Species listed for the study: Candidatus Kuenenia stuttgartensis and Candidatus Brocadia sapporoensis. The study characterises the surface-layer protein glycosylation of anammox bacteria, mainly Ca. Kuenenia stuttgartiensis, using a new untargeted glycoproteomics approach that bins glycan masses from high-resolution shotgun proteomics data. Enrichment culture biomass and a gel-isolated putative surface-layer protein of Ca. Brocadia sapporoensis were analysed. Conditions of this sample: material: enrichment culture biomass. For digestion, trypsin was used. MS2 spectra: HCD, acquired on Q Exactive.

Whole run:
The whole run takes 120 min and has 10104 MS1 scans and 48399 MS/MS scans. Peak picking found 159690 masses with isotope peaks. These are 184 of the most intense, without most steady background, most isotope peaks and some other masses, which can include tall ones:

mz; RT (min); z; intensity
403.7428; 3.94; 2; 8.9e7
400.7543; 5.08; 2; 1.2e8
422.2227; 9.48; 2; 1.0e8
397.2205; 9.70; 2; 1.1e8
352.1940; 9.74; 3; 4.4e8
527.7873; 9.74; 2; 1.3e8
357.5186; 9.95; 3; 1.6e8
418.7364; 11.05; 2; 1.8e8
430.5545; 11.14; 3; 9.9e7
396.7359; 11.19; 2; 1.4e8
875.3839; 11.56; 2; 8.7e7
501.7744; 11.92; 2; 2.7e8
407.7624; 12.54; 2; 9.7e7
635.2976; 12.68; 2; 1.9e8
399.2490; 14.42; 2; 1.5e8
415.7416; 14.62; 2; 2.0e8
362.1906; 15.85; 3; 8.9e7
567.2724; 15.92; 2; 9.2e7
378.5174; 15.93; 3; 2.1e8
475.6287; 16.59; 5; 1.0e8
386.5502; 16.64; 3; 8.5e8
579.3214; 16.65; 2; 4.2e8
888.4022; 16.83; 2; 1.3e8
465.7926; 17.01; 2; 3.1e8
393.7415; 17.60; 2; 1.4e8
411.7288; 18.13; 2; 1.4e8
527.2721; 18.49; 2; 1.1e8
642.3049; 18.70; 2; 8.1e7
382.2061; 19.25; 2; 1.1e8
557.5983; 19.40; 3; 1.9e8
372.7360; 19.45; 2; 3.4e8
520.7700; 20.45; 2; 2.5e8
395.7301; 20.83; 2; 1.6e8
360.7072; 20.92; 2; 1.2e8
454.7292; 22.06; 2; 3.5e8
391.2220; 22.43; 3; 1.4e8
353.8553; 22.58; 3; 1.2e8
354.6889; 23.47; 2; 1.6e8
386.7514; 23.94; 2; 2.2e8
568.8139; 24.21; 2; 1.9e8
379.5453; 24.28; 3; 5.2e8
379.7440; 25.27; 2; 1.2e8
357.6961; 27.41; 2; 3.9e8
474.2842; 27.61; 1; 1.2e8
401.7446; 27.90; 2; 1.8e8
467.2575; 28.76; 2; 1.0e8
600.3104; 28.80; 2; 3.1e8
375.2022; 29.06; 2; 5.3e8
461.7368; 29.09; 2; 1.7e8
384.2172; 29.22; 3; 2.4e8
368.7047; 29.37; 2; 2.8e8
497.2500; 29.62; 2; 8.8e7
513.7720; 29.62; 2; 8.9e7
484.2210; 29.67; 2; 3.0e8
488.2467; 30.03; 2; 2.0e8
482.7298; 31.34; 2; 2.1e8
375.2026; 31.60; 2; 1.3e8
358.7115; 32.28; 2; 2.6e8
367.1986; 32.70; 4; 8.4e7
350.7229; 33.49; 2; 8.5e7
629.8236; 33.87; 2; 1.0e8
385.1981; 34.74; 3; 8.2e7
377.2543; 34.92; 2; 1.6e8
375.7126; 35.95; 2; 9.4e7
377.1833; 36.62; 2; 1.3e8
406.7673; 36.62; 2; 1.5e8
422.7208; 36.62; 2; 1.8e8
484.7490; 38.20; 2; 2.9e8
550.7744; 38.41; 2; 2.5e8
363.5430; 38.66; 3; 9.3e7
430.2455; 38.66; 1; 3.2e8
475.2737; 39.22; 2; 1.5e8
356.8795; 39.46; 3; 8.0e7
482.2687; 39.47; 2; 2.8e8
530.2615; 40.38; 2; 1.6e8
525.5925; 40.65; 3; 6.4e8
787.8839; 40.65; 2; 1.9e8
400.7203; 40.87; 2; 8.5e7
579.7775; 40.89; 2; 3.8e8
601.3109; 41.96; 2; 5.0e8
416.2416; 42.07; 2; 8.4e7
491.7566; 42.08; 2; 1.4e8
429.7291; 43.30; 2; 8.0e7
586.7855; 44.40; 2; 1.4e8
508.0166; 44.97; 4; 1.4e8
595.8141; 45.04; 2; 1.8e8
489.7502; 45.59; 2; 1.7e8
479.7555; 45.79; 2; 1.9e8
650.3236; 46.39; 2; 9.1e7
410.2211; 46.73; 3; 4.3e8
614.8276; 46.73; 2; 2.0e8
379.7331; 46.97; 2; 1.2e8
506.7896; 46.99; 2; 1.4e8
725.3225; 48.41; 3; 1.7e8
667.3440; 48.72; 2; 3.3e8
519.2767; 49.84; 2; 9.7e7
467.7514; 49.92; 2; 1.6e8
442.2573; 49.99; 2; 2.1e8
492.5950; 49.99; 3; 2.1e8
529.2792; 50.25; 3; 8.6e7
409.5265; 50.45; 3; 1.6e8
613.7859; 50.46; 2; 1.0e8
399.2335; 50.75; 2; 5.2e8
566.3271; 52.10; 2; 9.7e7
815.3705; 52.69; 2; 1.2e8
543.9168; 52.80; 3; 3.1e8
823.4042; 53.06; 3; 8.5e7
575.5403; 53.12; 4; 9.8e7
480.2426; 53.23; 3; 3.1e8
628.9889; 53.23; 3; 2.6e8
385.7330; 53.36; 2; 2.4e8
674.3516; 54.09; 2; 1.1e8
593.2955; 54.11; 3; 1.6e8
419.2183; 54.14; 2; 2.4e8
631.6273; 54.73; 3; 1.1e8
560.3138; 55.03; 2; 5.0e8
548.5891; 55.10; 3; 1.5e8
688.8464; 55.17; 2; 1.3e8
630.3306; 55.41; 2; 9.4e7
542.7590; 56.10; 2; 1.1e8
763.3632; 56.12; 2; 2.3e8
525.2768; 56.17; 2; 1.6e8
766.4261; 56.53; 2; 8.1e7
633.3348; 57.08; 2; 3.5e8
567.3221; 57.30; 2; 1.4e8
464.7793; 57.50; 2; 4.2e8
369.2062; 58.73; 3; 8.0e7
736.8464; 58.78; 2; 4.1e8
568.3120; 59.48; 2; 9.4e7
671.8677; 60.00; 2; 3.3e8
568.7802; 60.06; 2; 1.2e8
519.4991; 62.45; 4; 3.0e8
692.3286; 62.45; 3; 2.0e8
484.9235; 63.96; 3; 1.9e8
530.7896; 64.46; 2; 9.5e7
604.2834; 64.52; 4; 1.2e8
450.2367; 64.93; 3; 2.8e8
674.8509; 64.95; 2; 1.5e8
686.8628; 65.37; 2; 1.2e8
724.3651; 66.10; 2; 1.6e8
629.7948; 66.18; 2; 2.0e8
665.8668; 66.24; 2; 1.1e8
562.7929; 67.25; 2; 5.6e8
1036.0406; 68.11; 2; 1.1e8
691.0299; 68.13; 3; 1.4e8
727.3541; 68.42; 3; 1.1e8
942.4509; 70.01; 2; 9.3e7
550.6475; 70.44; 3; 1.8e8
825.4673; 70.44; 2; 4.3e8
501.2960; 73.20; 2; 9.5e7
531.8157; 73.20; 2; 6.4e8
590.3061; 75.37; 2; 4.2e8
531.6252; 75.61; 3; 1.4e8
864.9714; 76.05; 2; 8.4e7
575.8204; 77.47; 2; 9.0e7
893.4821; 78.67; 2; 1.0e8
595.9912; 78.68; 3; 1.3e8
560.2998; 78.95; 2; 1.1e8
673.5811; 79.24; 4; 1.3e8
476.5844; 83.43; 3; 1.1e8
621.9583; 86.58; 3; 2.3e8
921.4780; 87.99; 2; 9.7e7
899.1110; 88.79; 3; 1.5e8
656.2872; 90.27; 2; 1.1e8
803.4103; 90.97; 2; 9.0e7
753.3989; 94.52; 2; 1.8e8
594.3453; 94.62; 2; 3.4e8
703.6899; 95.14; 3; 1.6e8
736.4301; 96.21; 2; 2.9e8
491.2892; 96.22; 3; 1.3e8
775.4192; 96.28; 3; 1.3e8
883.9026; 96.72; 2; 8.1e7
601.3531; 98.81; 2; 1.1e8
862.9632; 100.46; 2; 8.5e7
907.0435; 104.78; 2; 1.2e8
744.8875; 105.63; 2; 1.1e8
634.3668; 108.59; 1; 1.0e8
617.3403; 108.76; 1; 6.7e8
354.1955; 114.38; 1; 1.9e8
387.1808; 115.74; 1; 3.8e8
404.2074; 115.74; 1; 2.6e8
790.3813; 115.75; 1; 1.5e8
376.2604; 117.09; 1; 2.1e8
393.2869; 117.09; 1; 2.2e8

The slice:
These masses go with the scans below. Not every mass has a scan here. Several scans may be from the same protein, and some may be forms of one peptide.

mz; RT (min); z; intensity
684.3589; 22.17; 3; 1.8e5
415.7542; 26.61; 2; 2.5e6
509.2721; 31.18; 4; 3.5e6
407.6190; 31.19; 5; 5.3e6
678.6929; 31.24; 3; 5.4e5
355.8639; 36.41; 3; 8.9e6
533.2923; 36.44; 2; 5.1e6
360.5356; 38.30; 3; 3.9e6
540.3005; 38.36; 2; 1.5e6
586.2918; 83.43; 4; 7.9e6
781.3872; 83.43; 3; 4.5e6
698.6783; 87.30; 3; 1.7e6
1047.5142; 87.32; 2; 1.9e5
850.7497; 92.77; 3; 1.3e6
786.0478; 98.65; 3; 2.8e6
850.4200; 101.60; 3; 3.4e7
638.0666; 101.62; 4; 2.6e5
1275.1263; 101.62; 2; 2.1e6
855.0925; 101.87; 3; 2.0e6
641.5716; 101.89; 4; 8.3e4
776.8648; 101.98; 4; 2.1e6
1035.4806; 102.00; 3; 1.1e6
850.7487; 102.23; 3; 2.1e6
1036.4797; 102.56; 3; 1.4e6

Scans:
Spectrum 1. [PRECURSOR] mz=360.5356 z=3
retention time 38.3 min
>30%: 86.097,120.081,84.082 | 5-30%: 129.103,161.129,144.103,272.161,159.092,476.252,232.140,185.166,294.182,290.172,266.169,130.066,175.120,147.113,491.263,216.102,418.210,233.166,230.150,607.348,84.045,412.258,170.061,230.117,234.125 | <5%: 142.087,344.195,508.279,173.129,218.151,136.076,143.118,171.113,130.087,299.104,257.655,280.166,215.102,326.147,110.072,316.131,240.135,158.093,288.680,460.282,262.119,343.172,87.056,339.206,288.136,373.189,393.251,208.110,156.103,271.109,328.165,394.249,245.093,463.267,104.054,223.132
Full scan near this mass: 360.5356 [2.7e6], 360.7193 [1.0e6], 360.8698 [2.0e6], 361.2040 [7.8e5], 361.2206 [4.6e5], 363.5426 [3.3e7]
Possible peptides: {"TKNFLWE[+14.0157]K": "medium", "TKNFLWEK[+14.0157]": "very low"}
Peak annotations (top candidate): y1+ (147.113); y2+ (290.172); y3+ (476.252); b2+ (230.150); b3+ (344.195); b4+ (491.263); y1-H2O+ (129.103); y1-NH3+ (130.087); y2-H2O+ (272.161); y3-NH3++ (230.117); a4+ (463.267); int NF-CO (234.125); int NF (262.119); Imm-K-NH3 (84.082); Imm-L/I (86.097); Imm-N (87.056); Imm-F (120.081); Imm-W (159.092)

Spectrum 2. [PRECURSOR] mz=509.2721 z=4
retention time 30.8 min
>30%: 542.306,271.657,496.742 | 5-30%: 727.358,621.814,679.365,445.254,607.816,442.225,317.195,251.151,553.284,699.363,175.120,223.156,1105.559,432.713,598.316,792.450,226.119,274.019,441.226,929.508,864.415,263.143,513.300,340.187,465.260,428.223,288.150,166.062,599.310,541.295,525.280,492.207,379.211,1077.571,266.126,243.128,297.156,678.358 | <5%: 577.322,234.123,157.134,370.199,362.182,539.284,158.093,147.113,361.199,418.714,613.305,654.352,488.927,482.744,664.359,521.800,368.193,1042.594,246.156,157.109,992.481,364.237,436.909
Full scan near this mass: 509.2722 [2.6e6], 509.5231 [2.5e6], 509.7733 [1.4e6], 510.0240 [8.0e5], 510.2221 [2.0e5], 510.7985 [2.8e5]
Possible peptides: {"RMPGVGEHQIHIHPQAAR": "high"}
Peak annotations: y1+ (175.120); y2+ (246.156); y3+ (317.195); y4+ (445.254); y5+ (542.306); y5++ (271.657); y6+ (679.365); y6++ (340.187); y7+ (792.450); y8+ (929.508); y8++ (465.260); y9+ (1042.594); y9++ (521.800); b2+ (288.150); b4+ (442.225); b5+ (541.295); b6+ (598.316); b7+ (727.358); b8+ (864.415); b8++ (432.713); b9+ (992.481); b9++ (496.742); b10+ (1105.559); b10++ (553.284); b11++ (621.814); b12++ (678.358); y1-H2O+ (157.109); y1-NH3+ (158.093); y4-NH3+ (428.223); y5-NH3+ (525.280); y5-NH3++ (263.143); y10-NH3++ (577.322); b11-NH3++ (613.305); a5+ (513.300); a7+ (699.363); a10+ (1077.571); int IH-CO (223.156); int PQ (226.119); int IH (251.151); int HQ (266.126); int PQA (297.156); int IHI (364.237); int PQAA (368.193); int HQI (379.211)

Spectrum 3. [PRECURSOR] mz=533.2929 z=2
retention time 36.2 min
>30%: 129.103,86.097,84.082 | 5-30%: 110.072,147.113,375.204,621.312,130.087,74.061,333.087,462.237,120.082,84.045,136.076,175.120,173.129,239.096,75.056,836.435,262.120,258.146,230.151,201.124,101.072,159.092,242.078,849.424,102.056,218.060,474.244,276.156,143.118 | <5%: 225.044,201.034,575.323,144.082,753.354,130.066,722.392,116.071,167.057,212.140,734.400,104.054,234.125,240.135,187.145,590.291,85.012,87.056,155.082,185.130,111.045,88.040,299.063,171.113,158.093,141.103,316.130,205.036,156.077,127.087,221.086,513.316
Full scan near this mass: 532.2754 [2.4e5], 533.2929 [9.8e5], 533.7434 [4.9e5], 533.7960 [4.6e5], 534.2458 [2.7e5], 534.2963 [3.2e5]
Possible peptides: {"TKNFLWEK": "high"}
Peak annotations: y1+ (147.113); y2+ (276.156); y3+ (462.237); y4+ (575.323); y5+ (722.392); y6+ (836.435); b2+ (230.151); y1-H2O+ (129.103); y1-NH3+ (130.087); y2-H2O+ (258.146); b2-H2O+ (212.140); a1+ (74.061); int NFL (375.204); Imm-E-H2O (84.045); Imm-K-NH3 (84.082); Imm-L/I (86.097); Imm-N (87.056); Imm-E (102.056); Imm-F (120.082); Imm-W (159.092)
Another precursor seems to contribute: GC[+57.0215]DIFNANR [z=2] - y1+ (175.120); b2+ (218.060); b3+ (333.087); y4+ (474.244); y5+ (621.312); y6+ (734.400); y7+ (849.424)

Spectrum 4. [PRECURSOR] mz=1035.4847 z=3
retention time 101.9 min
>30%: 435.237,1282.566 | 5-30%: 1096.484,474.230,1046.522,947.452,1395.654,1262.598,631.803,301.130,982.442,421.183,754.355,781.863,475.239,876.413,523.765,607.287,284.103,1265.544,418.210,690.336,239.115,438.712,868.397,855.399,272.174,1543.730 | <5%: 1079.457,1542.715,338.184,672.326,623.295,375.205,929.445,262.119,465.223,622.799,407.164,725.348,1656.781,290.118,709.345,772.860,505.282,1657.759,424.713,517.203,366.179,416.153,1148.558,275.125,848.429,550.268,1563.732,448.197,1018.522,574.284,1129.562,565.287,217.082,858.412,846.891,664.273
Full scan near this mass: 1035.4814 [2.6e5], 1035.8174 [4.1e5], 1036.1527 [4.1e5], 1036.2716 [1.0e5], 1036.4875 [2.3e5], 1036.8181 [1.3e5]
Possible peptides: {"HTVHSQWAVTDWNFIWNNNFGDPYR": "high"}
Peak annotations: y3+ (435.237); y4+ (550.268); y5+ (607.287); y6+ (754.355); y7+ (868.397); y8+ (982.442); y9+ (1096.484); y10+ (1282.566); y11+ (1395.654); y12+ (1542.715); b2+ (239.115); b3+ (338.184); b4+ (475.239); b6+ (690.336); b7+ (876.413); b7++ (438.712); b8+ (947.452); b8++ (474.230); b9+ (1046.522); b9++ (523.765); b10++ (574.284); b11+ (1262.598); b11++ (631.803); b13++ (781.863); b14++ (855.399); y3-NH3+ (418.210); y9-NH3+ (1079.457); y10-NH3+ (1265.544); b6-H2O+ (672.326); b7-H2O+ (858.412); b8-H2O+ (929.445); b8-H2O++ (465.223); b10-H2O+ (1129.562); b10-H2O++ (565.287); b11-H2O++ (622.799); b11-NH3++ (623.295); b13-H2O++ (772.860); b14-NH3++ (846.891); a9+ (1018.522); int TD (217.082); int NF (262.119); int WN (301.130); int NFI (375.205); int WNF (448.197); y12+ isotope (1543.730)

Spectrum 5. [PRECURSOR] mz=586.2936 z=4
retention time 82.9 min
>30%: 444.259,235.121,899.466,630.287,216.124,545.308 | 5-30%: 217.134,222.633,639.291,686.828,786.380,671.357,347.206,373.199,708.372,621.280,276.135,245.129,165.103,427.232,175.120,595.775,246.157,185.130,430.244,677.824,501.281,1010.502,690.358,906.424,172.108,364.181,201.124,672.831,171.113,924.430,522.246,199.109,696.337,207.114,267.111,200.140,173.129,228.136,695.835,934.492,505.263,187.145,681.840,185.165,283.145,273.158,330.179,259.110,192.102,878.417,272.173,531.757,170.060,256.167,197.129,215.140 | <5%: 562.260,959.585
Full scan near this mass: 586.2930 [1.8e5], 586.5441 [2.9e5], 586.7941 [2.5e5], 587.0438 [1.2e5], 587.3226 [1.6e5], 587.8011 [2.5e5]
Possible peptides: {"HPFWEQVHESLPFYTPTGR[+14.0157]": "low", "HPFWEQVHESIPFYTPTGR[+14.0157]": "low"}
Peak annotations (top candidate): y2+ (246.157); y3+ (347.206); y4+ (444.259); y4++ (222.633); y5+ (545.308); y5++ (273.158); y6+ (708.372); b2+ (235.121); b9++ (595.775); b10++ (639.291); b11++ (695.835); y1-NH3+ (172.108); y3-NH3+ (330.179); y3-H2O++ (165.103); y4-NH3+ (427.232); y6-H2O+ (690.358); y8-H2O+ (934.492); b3-H2O+ (364.181); b7-H2O+ (906.424); b8-H2O++ (522.246); b10-H2O++ (630.287); b11-H2O++ (686.828); int TP-CO (171.113); int SL-CO (173.129); int TP (199.109); int QV-CO (200.140); int SL (201.124); int PF-CO (217.134); int QV (228.136); int PF (245.129); int HE (267.111); b11++ isotope (696.337)

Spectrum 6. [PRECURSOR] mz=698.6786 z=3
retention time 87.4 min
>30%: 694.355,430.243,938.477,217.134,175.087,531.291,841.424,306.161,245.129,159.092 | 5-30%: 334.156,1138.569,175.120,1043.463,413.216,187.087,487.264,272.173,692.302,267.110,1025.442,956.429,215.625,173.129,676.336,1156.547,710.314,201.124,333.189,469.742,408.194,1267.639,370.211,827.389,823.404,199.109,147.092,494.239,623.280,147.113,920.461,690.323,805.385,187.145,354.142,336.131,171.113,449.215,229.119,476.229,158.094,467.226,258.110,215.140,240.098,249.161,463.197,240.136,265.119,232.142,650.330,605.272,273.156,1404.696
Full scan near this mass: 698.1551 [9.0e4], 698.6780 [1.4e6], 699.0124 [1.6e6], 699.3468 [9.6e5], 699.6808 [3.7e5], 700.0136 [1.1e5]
Possible peptides: {"FWEQVHESIPFYTPTGR": "low", "FWEQVHESLPFYTPTGR": "low"}
Peak annotations (top candidate): y1+ (175.120); y2+ (232.142); y3+ (333.189); y4+ (430.243); y4++ (215.625); y5+ (531.291); y6+ (694.355); y7+ (841.424); y8+ (938.477); y8++ (469.742); y11+ (1267.639); y12+ (1404.696); b2+ (334.156); b3+ (463.197); b5+ (690.323); b6+ (827.389); b7+ (956.429); b8+ (1043.463); b9+ (1156.547); y1-NH3+ (158.094); y4-NH3+ (413.216); y8-H2O+ (920.461); b8-H2O+ (1025.442); a2+ (306.161); int TP-CO (171.113); int SI-CO (173.129); int TP (199.109); int SI (201.124); int PF-CO (217.134); int EQ-H2O (240.098); int PF (245.129); int EQ (258.110); int YT (265.119); int HE (267.110); int HES-H2O (336.131); int HES (354.142); int PFY (408.194); int HESI (467.226); int EQVH (494.239); Imm-W (159.092)

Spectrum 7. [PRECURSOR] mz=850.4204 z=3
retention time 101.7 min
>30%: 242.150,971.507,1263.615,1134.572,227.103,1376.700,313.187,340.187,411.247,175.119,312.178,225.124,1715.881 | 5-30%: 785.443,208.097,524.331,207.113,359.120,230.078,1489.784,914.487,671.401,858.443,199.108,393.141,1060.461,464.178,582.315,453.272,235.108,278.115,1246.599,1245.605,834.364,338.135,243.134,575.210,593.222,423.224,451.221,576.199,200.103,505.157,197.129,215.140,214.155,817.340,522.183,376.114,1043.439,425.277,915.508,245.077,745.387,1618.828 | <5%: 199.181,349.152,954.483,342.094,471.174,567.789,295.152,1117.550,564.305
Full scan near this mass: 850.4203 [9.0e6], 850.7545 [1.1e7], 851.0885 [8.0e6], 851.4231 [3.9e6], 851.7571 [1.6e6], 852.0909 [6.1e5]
Possible peptides: {"LQAYNDEPEIIEYGENFIVHR": "high"}
Peak annotations: y1+ (175.119); y2+ (312.178); y3+ (411.247); y4+ (524.331); y5+ (671.401); y6+ (785.443); y7+ (914.487); y8+ (971.507); y9+ (1134.572); y9++ (567.789); y10+ (1263.615); y11+ (1376.700); y12+ (1489.784); y13+ (1618.828); y14+ (1715.881); y14++ (858.443); b2+ (242.150); b3+ (313.187); b7+ (834.364); b9+ (1060.461); y2-NH3+ (295.152); y8-NH3+ (954.483); y9-NH3+ (1117.550); y10-H2O+ (1245.605); y10-NH3+ (1246.599); b2-NH3+ (225.124); b7-NH3+ (817.340); b9-NH3+ (1043.439); a2+ (214.155); int EP-CO (199.108); int QA (200.103); int AY-CO (207.113); int EI-CO (215.140); int EP (227.103); int ND (230.078); int AY (235.108); int EI (243.134); int DE (245.077); int YN (278.115); int PEI (340.187); int AYN (349.152); int NDE (359.120); int YND (393.141); int PEII (453.272); int AYND (464.178); int DEPE (471.174); int YNDE (522.183); int PEIIE (582.315)

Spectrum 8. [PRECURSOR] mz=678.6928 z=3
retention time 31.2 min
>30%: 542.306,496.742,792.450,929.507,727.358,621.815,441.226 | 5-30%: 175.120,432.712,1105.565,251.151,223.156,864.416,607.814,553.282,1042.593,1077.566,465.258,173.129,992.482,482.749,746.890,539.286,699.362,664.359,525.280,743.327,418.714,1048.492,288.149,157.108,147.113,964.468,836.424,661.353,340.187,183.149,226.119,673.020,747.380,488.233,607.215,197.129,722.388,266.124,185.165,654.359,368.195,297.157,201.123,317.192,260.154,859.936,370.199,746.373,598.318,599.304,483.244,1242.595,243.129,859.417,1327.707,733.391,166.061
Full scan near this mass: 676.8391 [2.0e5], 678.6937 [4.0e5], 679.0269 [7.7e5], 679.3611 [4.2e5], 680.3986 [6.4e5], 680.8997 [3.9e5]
The same neutral mass as scan 2, in a different charge state and at about the same time. The peaks in common include that scan's y1+, y3+, y5+, y6++, y7+, y8+, y8++ and y9+.
Possible peptides: {"RMPGVGEHQIHIHPQAAR": "high"}
Peak annotations: y1+ (175.120); y3+ (317.192); y5+ (542.306); y6++ (340.187); y7+ (792.450); y8+ (929.507); y8++ (465.258); y9+ (1042.593); y11++ (654.359); b2+ (288.149); b6+ (598.318); b7+ (727.358); b8+ (864.416); b8++ (432.712); b9+ (992.482); b9++ (496.742); b10+ (1105.565); b10++ (553.282); b11++ (621.815); b13++ (746.890); y1-H2O+ (157.108); y5-NH3+ (525.280); b9-NH3++ (488.233); a2+ (260.154); a7+ (699.362); a8+ (836.424); a10+ (1077.566); p-NH3+++ (673.020); int IH-CO (223.156); int PQ (226.119); int IH (251.151); int HQ (266.124); int PQA (297.157); int PQAA (368.195)

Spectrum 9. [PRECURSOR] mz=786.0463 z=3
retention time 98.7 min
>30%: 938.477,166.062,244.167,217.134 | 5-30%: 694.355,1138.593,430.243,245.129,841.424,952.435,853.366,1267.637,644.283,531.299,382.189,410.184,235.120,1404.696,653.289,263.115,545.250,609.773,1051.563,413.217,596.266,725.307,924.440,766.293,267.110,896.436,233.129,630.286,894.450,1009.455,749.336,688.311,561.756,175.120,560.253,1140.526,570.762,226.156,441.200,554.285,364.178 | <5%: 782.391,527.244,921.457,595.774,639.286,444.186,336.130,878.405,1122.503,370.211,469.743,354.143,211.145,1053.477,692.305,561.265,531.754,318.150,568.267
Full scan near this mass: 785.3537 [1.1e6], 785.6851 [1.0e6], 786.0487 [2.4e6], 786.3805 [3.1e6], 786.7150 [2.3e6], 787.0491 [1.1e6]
Possible peptides: {"[+27.9949]-HPFWEQVHESLPFYTPTGR": "low", "[+27.9949]-HPFWEQVHESIPFYTPTGR": "low"}
Peak annotations (top candidate): y1+ (175.120); y4+ (430.243); y6+ (694.355); y7+ (841.424); y8+ (938.477); y8++ (469.743); y9+ (1051.563); y10+ (1138.593); y11+ (1267.637); y12+ (1404.696); b1+ (166.062); b2+ (263.115); b3+ (410.184); b4+ (596.266); b5+ (725.307); b6+ (853.366); b7+ (952.435); b8++ (545.250); b9++ (609.773); b10++ (653.289); y4-NH3+ (413.217); y8-NH3+ (921.457); b10-H2O++ (644.283); a2+ (235.120); a3+ (382.189); a4+ (568.267); a7+ (924.440); int LP (211.145); int PF-CO (217.134); int PF (245.129); int HE (267.110); int HES-H2O (336.130); int HES (354.143); int WEQ (444.186); int PFWE (560.253); int PFWEQ (688.311)

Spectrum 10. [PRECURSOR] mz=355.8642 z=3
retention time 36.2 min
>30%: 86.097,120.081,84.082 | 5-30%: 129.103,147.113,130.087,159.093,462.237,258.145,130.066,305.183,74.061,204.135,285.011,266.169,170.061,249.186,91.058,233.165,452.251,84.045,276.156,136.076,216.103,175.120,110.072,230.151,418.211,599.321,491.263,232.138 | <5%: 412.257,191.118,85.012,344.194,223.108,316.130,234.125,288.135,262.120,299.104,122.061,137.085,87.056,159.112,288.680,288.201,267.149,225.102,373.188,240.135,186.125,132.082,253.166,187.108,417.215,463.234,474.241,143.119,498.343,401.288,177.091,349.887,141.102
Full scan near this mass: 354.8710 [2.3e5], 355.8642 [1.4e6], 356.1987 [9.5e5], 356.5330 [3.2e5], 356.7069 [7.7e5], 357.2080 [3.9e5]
Same neutral mass as scan 3, in a different charge state and at about the same time. The peaks in common include that scan's b2+, y1+, y2+ and y3+.
Possible peptides: {"TKNFLWEK": "high"}
Peak annotations: y1+ (147.113); y1++ (74.061); y2+ (276.156); y3+ (462.237); b2+ (230.151); b3+ (344.194); b4+ (491.263); y1-H2O+ (129.103); y1-NH3+ (130.087); y2-H2O+ (258.145); y3-NH3++ (223.108); b4-NH3+ (474.241); int NF-CO (234.125); int NF (262.120); int WE-CO (288.135); int WE (316.130); Imm-E-H2O (84.045); Imm-K-NH3 (84.082); Imm-L/I (86.097); Imm-N (87.056); Imm-F (120.081); Imm-W (159.093)

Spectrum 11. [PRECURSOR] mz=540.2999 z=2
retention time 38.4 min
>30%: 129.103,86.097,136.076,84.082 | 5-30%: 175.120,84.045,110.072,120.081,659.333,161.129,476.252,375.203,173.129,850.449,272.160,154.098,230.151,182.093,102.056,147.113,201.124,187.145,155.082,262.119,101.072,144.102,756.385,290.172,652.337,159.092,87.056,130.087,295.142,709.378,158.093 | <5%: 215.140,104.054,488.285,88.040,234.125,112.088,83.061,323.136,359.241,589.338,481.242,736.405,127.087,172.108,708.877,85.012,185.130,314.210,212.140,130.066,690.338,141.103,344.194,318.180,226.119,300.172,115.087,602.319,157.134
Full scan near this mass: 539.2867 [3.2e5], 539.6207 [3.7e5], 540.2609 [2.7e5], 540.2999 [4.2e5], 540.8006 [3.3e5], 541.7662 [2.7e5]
Relative to scan 3, this peptide measures about 14.01 Da heavier. Recurring here: that scan's b2+ and y1+. Moved by the same mass: that scan's y2+ to 290.172, y3+ to 476.252, y4+ to 589.338, y5+ to 736.405, y6+ to 850.449.
Possible peptides: {"TKNFLWE[+14.0157]K": "medium"}
Peak annotations: y1+ (147.113); y2+ (290.172); y3+ (476.252); y4+ (589.338); y5+ (736.405); y6+ (850.449); b2+ (230.151); b3+ (344.194); y1-H2O+ (129.103); y1-NH3+ (130.087); y2-H2O+ (272.160); b2-H2O+ (212.140); int NFL (375.203); Imm-K-NH3 (84.082); Imm-L/I (86.097); Imm-N (87.056); Imm-F (120.081); Imm-W (159.092)

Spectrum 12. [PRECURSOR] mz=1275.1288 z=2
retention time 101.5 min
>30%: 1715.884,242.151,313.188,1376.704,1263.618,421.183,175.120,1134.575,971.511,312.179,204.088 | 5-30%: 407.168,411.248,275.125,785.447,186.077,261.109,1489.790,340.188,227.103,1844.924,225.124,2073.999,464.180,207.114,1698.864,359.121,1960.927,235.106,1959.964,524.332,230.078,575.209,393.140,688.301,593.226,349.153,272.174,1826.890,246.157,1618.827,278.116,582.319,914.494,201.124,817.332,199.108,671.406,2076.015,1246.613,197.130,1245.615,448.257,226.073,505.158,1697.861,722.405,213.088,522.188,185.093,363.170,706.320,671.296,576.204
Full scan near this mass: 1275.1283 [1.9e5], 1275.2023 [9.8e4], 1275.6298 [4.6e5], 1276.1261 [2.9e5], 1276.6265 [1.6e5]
Same neutral mass as scan 7, in a different charge state and at about the same time. The peaks in common include that scan's y7+, y8+, y9+, y10+, y11+, y12+, y13+ and y14+.
Possible peptides: {"LQAYNDEPEIIEYGENFIVHR": "high"}
Peak annotations: y1+ (175.120); y2+ (312.179); y3+ (411.248); y4+ (524.332); y5+ (671.406); y6+ (785.447); y7+ (914.494); y8+ (971.511); y9+ (1134.575); y10+ (1263.618); y11+ (1376.704); y12+ (1489.790); y13+ (1618.827); y14+ (1715.884); y15+ (1844.924); y16+ (1959.964); y17+ (2073.999); b2+ (242.151); b3+ (313.188); y10-H2O+ (1245.615); y14-H2O+ (1697.861); y14-NH3+ (1698.864); b2-NH3+ (225.124); b6-NH3+ (688.301); int EP-CO (199.108); int EP (227.103); int ND (230.078); int YN (278.116); int PEI (340.188); int AYN (349.153); int NDE (359.121); int QAY (363.170); int YND (393.140); int AYND (464.180); int YNDE (522.188); int PEIIE (582.319); y10-H2O+ isotope (1246.613)

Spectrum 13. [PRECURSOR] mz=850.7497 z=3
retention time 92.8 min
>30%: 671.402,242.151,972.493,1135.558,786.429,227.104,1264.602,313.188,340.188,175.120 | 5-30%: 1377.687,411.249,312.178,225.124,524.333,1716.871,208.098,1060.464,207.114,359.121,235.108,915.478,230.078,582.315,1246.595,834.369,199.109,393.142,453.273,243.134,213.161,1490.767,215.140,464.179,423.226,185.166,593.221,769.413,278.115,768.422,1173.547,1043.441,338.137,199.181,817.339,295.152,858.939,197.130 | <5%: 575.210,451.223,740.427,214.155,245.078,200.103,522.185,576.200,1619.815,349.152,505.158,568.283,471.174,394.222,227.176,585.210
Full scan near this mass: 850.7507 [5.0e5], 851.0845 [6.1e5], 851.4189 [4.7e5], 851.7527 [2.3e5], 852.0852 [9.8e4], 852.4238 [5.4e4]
Relative to scan 12, the neutral mass is about 0.98 Da heavier. Recurring here: scan 12's b2+, b3+, y1+, y2+, y3+, y4+ and y5+. Moved by the same mass: that scan's y6+ to 786.429, y7+ to 915.478, y8+ to 972.493, y9+ to 1135.558, y10+ to 1264.602.
Possible peptides: {"LQAYNDEPEIIEYGEN[+0.9840]FIVHR": "high"}
Peak annotations: y1+ (175.120); y2+ (312.178); y3+ (411.249); y4+ (524.333); y5+ (671.402); y6+ (786.429); y7+ (915.478); y8+ (972.493); y9+ (1135.558); y9++ (568.283); y10+ (1264.602); y11+ (1377.687); y12+ (1490.767); y13+ (1619.815); y14+ (1716.871); y14++ (858.939); b2+ (242.151); b3+ (313.188); b7+ (834.369); b9+ (1060.464); b10+ (1173.547); y2-NH3+ (295.152); y3-NH3+ (394.222); y10-H2O+ (1246.595); b2-NH3+ (225.124); b7-NH3+ (817.339); b9-NH3+ (1043.441); a2+ (214.155); int IV-CO (185.166); int EP-CO (199.109); int II-CO (199.181); int QA (200.103); int AY-CO (207.114); int IV (213.161); int EI-CO (215.140); int EP (227.104); int II (227.176); int ND (230.078); int AY (235.108); int EI (243.134); int DE (245.078); int YN (278.115); int PEI (340.188); int AYN (349.152); int NDE (359.121); int YND (393.142); int PEII (453.273); int AYND (464.179); int DEPE (471.174); int YNDE (522.185); int PEIIE (582.315)

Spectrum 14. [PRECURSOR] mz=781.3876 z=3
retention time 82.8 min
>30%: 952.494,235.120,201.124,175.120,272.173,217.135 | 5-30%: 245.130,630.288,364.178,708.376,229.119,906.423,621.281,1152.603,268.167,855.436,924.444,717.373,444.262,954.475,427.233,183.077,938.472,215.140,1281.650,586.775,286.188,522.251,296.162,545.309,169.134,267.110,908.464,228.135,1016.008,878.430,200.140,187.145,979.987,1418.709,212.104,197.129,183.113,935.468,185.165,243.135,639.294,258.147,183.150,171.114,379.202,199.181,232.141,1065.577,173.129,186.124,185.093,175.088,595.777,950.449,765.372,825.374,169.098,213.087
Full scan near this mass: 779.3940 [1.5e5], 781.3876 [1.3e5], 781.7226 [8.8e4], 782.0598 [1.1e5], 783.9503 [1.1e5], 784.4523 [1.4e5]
Possible peptides: unknown

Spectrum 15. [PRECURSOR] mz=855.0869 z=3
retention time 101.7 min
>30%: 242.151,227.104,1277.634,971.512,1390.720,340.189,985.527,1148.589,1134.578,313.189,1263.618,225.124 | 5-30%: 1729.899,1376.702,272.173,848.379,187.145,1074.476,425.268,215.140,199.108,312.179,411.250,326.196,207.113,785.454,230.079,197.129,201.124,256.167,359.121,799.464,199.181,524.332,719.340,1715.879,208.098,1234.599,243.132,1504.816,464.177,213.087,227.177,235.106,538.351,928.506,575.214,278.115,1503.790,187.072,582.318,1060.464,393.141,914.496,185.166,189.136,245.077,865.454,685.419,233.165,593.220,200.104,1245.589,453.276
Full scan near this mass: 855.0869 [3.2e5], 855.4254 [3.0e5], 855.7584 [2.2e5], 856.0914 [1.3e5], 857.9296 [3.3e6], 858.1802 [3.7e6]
Relative to scan 12, this peptide measures about 14.00 Da heavier. Recurring here: that scan's b2+ and b3+. Moved by the same mass: scan 12's y7+ to 928.506, y8+ to 985.527, y9+ to 1148.589, y10+ to 1277.634, y11+ to 1390.720.
Possible peptides: {"LQAYNDEPEIIEYGENFIVHR[+14.0157]": "fairly high"}
Peak annotations: y1+ (189.136); y2+ (326.196); y3+ (425.268); y4+ (538.351); y5+ (685.419); y6+ (799.464); y7+ (928.506); y8+ (985.527); y9+ (1148.589); y10+ (1277.634); y11+ (1390.720); y14+ (1729.899); y14++ (865.454); b2+ (242.151); b3+ (313.189); b9+ (1060.464); b2-NH3+ (225.124); int PEI (340.189); int NDE (359.121); int YND (393.141); int PEII (453.276); int AYND (464.177); int PEIIE (582.318)

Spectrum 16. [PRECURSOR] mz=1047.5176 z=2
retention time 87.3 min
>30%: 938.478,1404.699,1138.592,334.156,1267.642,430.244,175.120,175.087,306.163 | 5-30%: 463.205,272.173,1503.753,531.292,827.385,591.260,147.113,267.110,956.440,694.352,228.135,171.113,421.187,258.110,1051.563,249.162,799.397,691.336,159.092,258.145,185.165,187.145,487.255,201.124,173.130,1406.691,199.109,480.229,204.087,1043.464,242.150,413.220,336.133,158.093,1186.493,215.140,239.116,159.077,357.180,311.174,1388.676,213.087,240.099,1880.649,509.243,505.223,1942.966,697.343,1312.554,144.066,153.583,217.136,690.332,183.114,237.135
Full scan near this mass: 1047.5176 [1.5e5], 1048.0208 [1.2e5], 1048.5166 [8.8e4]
Possible peptides: {"FWEQVHESIPFYTPTGR": "low", "FWEQVHESLPFYTPTGR": "low"}
Peak annotations (top candidate): y1+ (175.120); y4+ (430.244); y5+ (531.292); y6+ (694.352); y8+ (938.478); y9+ (1051.563); y10+ (1138.592); y11+ (1267.642); y12+ (1404.699); y13+ (1503.753); b2+ (334.156); b3+ (463.205); b4+ (591.260); b5+ (690.332); b6+ (827.385); b7+ (956.440); b8+ (1043.464); y1-NH3+ (158.093); y4-NH3+ (413.220); a2+ (306.163); a6+ (799.397); int TG (159.077); int TP-CO (171.113); int SI-CO (173.130); int SI-H2O (183.114); int TP (199.109); int SI (201.124); int QV (228.135); int VH (237.135); int HE-CO (239.116); int EQ-H2O (240.099); int EQ (258.110); int HE (267.110); int EQV (357.180); int PFYT (509.243); Imm-W (159.092)

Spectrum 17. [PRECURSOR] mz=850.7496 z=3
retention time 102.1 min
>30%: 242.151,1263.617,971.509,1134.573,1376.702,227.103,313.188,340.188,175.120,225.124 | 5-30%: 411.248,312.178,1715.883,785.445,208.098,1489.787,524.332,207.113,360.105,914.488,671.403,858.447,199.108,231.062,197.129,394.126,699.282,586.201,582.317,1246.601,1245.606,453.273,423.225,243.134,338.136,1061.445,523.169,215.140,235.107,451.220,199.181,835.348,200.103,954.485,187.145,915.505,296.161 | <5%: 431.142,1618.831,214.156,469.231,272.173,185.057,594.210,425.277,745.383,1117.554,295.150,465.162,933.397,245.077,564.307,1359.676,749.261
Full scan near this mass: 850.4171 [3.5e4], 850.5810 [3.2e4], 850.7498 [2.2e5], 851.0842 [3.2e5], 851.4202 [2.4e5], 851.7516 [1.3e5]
The same precursor as scan 13, but 9 min later. A modification may sit on another residue here, which would move the fragments between the two sites. Shared peaks include that scan's b2+, b3+, y1+, y2+, y3+, y4+ and y5+.
Possible peptides: {"LQAYN[+0.9840]DEPEIIEYGENFIVHR": "fairly high"}
Peak annotations: y1+ (175.120); y2+ (312.178); y3+ (411.248); y4+ (524.332); y5+ (671.403); y6+ (785.445); y7+ (914.488); y8+ (971.509); y9+ (1134.573); y10+ (1263.617); y11+ (1376.702); y12+ (1489.787); y13+ (1618.831); y14+ (1715.883); y14++ (858.447); b2+ (242.151); b3+ (313.188); b7+ (835.348); b9+ (1061.445); y2-NH3+ (295.150); y8-NH3+ (954.485); y9-NH3+ (1117.554); y10-H2O+ (1245.606); y10-NH3+ (1246.601); y11-NH3+ (1359.676); b2-NH3+ (225.124); b3-NH3+ (296.161); a2+ (214.156); int EP-CO (199.108); int QA (200.103); int AY-CO (207.113); int EI-CO (215.140); int EP (227.103); int N[+0.9840]D (231.062); int AY (235.107); int EI (243.134); int DE (245.077); int PEI (340.188); int N[+0.9840]DE (360.105); int YN[+0.9840]D (394.126); int PEII (453.273); int AYN[+0.9840]D (465.162); int EPEI (469.231); int YN[+0.9840]DE (523.169); int PEIIE (582.317); int PEIIEY (745.383)

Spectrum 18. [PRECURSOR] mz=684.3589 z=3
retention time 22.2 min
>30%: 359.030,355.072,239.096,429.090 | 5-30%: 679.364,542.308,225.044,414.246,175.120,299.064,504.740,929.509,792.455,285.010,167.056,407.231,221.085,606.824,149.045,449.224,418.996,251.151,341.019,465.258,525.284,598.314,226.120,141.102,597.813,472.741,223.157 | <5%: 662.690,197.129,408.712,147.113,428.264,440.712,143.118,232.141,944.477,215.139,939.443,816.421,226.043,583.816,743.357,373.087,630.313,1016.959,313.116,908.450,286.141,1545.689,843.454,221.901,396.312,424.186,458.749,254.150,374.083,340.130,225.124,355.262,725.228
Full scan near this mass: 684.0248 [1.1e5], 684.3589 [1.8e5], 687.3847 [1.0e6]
Possible peptides: {"RM[+15.9949]PGVGEHQIHIHPQAAR via the M+1 peak": "medium", "RMP[+15.9949]GVGEHQIHIHPQAAR via the M+1 peak": "very low"}
Peak annotations (top candidate): y1+ (175.120); y5+ (542.308); y6+ (679.364); y7+ (792.455); y8+ (929.509); y8++ (465.258); b7+ (743.357); b8++ (440.712); b9++ (504.740); y5-NH3+ (525.284); y15-H2O++ (816.421); b9-CH4SO+ (944.477); p-CH4SO+++ (662.690); int PGV (254.150); int VGE (286.141)

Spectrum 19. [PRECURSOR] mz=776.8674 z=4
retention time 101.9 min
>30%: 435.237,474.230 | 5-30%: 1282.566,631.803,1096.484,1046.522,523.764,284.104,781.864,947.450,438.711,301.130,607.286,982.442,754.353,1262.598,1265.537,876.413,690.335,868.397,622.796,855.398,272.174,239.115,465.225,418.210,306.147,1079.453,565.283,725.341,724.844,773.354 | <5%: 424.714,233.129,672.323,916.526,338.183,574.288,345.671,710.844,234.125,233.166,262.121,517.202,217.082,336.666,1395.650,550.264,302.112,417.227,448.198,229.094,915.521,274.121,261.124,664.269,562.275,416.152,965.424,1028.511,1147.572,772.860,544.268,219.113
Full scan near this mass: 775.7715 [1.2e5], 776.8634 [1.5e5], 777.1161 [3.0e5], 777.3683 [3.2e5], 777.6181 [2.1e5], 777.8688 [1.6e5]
Same neutral mass as scan 4, at another charge and at about the same time. Shared peaks include scan 4's y4+, y5+, y6+, y7+, y8+, y9+, y10+ and y11+.
Possible peptides: {"HTVHSQWAVTDWNFIWNNNFGDPYR": "high"}
Peak annotations: y3+ (435.237); y4+ (550.264); y5+ (607.286); y6+ (754.353); y7+ (868.397); y8+ (982.442); y9+ (1096.484); y10+ (1282.566); y11+ (1395.650); b2+ (239.115); b3+ (338.183); b5+ (562.275); b6+ (690.335); b6++ (345.671); b7+ (876.413); b7++ (438.711); b8+ (947.450); b8++ (474.230); b9+ (1046.522); b9++ (523.764); b10+ (1147.572); b10++ (574.288); b11+ (1262.598); b11++ (631.803); b12++ (724.844); b13++ (781.864); b14++ (855.398); y3-H2O+ (417.227); y3-NH3+ (418.210); y8-NH3+ (965.424); y9-NH3+ (1079.453); y10-NH3+ (1265.537); b5-H2O+ (544.268); b6-H2O+ (672.323); b6-H2O++ (336.666); b8-H2O++ (465.225); b9-H2O+ (1028.511); b10-H2O++ (565.283); b11-H2O++ (622.796); b13-H2O++ (772.860); b13-NH3++ (773.354); int TD (217.082); int NN (229.094); int PY-CO (233.129); int NF-CO (234.125); int PY (261.124); int NF (262.121); int WN (301.130); int WNF (448.198); b12++ isotope (725.341)

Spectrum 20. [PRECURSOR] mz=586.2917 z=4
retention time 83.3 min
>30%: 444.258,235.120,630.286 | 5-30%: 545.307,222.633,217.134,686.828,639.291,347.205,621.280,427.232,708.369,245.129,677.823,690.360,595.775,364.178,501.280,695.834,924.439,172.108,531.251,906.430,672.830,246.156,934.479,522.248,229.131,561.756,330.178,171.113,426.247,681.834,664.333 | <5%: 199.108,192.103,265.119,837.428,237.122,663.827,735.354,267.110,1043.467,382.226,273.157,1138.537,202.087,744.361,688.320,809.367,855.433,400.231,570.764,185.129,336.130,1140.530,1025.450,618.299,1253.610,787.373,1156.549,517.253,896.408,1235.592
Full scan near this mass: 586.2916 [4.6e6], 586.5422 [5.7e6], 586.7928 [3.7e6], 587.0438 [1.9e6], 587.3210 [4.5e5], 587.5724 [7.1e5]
Possible peptides: {"HPFWEQVHESLPFYTPTGR[+14.0157]": "low", "HPFWEQVHESIPFYTPTGR[+14.0157]": "low"}
Peak annotations (top candidate): y2+ (246.156); y3+ (347.205); y4+ (444.258); y4++ (222.633); y5+ (545.307); y5++ (273.157); y6+ (708.369); y7+ (855.433); b2+ (235.120); b7+ (924.439); b8++ (531.251); b9++ (595.775); b10++ (639.291); b11++ (695.834); b12++ (744.361); y1-NH3+ (172.108); y2-NH3+ (229.131); y3-NH3+ (330.178); y4-H2O+ (426.247); y4-NH3+ (427.232); y6-H2O+ (690.360); y7-H2O+ (837.428); y8-H2O+ (934.479); b3-H2O+ (364.178); b7-H2O+ (906.430); b8-H2O++ (522.248); b10-H2O++ (630.286); b11-H2O++ (686.828); b12-H2O++ (735.354); int TP-CO (171.113); int TP (199.108); int PF-CO (217.134); int YT-CO (237.122); int PF (245.129); int YT (265.119); int HE (267.110)

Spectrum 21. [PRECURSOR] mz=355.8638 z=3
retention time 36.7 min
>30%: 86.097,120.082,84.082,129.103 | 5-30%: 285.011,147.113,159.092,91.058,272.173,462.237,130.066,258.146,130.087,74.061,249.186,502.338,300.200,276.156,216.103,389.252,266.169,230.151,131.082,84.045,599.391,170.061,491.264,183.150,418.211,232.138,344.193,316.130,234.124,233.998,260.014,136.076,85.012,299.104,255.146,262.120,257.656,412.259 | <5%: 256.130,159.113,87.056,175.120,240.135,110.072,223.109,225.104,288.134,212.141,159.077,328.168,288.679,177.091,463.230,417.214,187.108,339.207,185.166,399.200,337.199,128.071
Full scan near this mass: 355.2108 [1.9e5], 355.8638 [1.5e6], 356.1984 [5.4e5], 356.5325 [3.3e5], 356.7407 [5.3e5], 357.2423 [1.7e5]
Same precursor as scan 10 and at about the same time. The peaks in common include that scan's b2+, b3+, b4+, y1+, y1++, y2+ and y3+.
Possible peptides: {"TKNFLWEK": "high"}
Peak annotations: y1+ (147.113); y1++ (74.061); y2+ (276.156); y3+ (462.237); b2+ (230.151); b3+ (344.193); b4+ (491.264); y1-H2O+ (129.103); y1-NH3+ (130.087); y2-H2O+ (258.146); y3-NH3++ (223.109); b2-H2O+ (212.141); int NF-CO (234.124); int NF (262.120); int WE-CO (288.134); int WE (316.130); Imm-E-H2O (84.045); Imm-K-NH3 (84.082); Imm-L/I (86.097); Imm-N (87.056); Imm-F (120.082); Imm-W (159.092)

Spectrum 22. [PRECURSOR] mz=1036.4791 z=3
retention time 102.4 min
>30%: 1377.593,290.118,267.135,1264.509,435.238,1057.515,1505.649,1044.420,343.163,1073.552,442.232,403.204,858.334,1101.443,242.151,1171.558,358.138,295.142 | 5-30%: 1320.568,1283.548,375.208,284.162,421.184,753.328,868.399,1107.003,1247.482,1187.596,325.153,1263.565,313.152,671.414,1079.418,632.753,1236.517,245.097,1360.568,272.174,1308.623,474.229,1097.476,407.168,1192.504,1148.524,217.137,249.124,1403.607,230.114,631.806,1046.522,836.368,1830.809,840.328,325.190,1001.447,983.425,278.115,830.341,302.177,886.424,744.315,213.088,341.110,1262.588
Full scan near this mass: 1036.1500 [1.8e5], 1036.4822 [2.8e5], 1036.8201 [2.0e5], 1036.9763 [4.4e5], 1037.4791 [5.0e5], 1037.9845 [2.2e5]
Possible peptides: {"HTVHSQWAVTDWNFIWNN[+0.9840]NFGDPYR via the M+2 peak": "low"}
Peak annotations: y3+ (435.238); y7+ (868.399); y8+ (983.425); y9+ (1097.476); y10+ (1283.548); b8++ (474.229); b9+ (1046.522); b11+ (1262.588); b11++ (631.806); y5-H2O++ (295.142); y18-NH3++ (1107.003); y20-H2O++ (1263.565)

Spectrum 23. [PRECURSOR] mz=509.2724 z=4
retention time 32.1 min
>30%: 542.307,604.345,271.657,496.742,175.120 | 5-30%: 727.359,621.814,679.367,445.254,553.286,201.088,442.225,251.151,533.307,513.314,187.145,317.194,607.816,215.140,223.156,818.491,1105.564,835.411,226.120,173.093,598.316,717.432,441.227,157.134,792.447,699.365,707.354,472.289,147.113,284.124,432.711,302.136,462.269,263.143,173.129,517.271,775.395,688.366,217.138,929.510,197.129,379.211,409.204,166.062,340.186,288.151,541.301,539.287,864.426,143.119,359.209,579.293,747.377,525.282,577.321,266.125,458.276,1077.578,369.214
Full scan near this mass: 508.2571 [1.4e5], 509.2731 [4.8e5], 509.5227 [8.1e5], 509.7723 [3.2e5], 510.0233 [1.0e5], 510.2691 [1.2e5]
Same precursor as scan 2. Shared peaks include scan 2's y3+, y4+, y5+, y5++, y6+, y6++, y7+ and y8+.
Possible peptides: {"RMPGVGEHQIHIHPQAAR": "high"}
Peak annotations: y1+ (175.120); y3+ (317.194); y4+ (445.254); y5+ (542.307); y5++ (271.657); y6+ (679.367); y6++ (340.186); y7+ (792.447); y8+ (929.510); b2+ (288.151); b4+ (442.225); b6+ (598.316); b7+ (727.359); b8+ (864.426); b8++ (432.711); b9++ (496.742); b10+ (1105.564); b10++ (553.286); b11++ (621.814); y5-NH3+ (525.282); y5-NH3++ (263.143); y10-NH3++ (577.321); a7+ (699.365); int IH-CO (223.156); int PQ (226.120); int IH (251.151); int HQ (266.125); int HQI (379.211)

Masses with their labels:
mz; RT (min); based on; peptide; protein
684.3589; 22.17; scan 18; RM[+15.9949]PGVGEHQIHIHPQAAR via the M+1 peak (site uncertain); narG
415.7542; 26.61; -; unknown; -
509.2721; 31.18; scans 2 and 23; RMPGVGEHQIHIHPQAAR; narG
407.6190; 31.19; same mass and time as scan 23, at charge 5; RMPGVGEHQIHIHPQAAR; narG
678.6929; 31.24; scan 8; RMPGVGEHQIHIHPQAAR; narG
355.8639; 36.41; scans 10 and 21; TKNFLWEK; narG
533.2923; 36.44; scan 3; TKNFLWEK; narG
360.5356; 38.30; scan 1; TKNFLWE[+14.0157]K (site uncertain); narG
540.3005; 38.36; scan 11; TKNFLWE[+14.0157]K (uncertain); narG, if the peptide is right
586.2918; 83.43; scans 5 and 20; HPFWEQVHESLPFYTPTGR[+14.0157] (I or L uncertain); narG
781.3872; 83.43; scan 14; unknown; -
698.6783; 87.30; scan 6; FWEQVHESIPFYTPTGR (I or L uncertain); narG
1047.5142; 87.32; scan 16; FWEQVHESIPFYTPTGR (I or L uncertain); narG
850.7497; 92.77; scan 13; LQAYNDEPEIIEYGEN[+0.9840]FIVHR; narG
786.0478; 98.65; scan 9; [+27.9949]-HPFWEQVHESLPFYTPTGR (I or L uncertain); narG
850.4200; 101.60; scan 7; LQAYNDEPEIIEYGENFIVHR; narG
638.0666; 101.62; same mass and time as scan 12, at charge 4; LQAYNDEPEIIEYGENFIVHR; narG
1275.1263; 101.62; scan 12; LQAYNDEPEIIEYGENFIVHR; narG
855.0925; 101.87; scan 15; LQAYNDEPEIIEYGENFIVHR[+14.0157]; narG
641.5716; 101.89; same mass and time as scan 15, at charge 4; LQAYNDEPEIIEYGENFIVHR[+14.0157]; narG
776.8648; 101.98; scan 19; HTVHSQWAVTDWNFIWNNNFGDPYR; narG
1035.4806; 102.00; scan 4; HTVHSQWAVTDWNFIWNNNFGDPYR; narG
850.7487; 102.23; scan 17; LQAYN[+0.9840]DEPEIIEYGENFIVHR; narG
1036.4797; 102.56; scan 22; HTVHSQWAVTDWNFIWNN[+0.9840]NFGDPYR via the M+2 peak (uncertain); narG, if the peptide is right

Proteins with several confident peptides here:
- Scans 1, 2, 3, 4, 5, 6, 7, 8, 9, 10, 12, 13, 15, 16, 17, 18, 19, 20, 21 and 23: 6 peptides of Nitrite oxidoreductase subunit A (narG, Q1PZD8, Kuenenia stuttgartiensis). These scans cover residues 809-848, 900-907, 920-944 and 948-965 of its 1148 residues. Scans 11 and 22 may belong here too.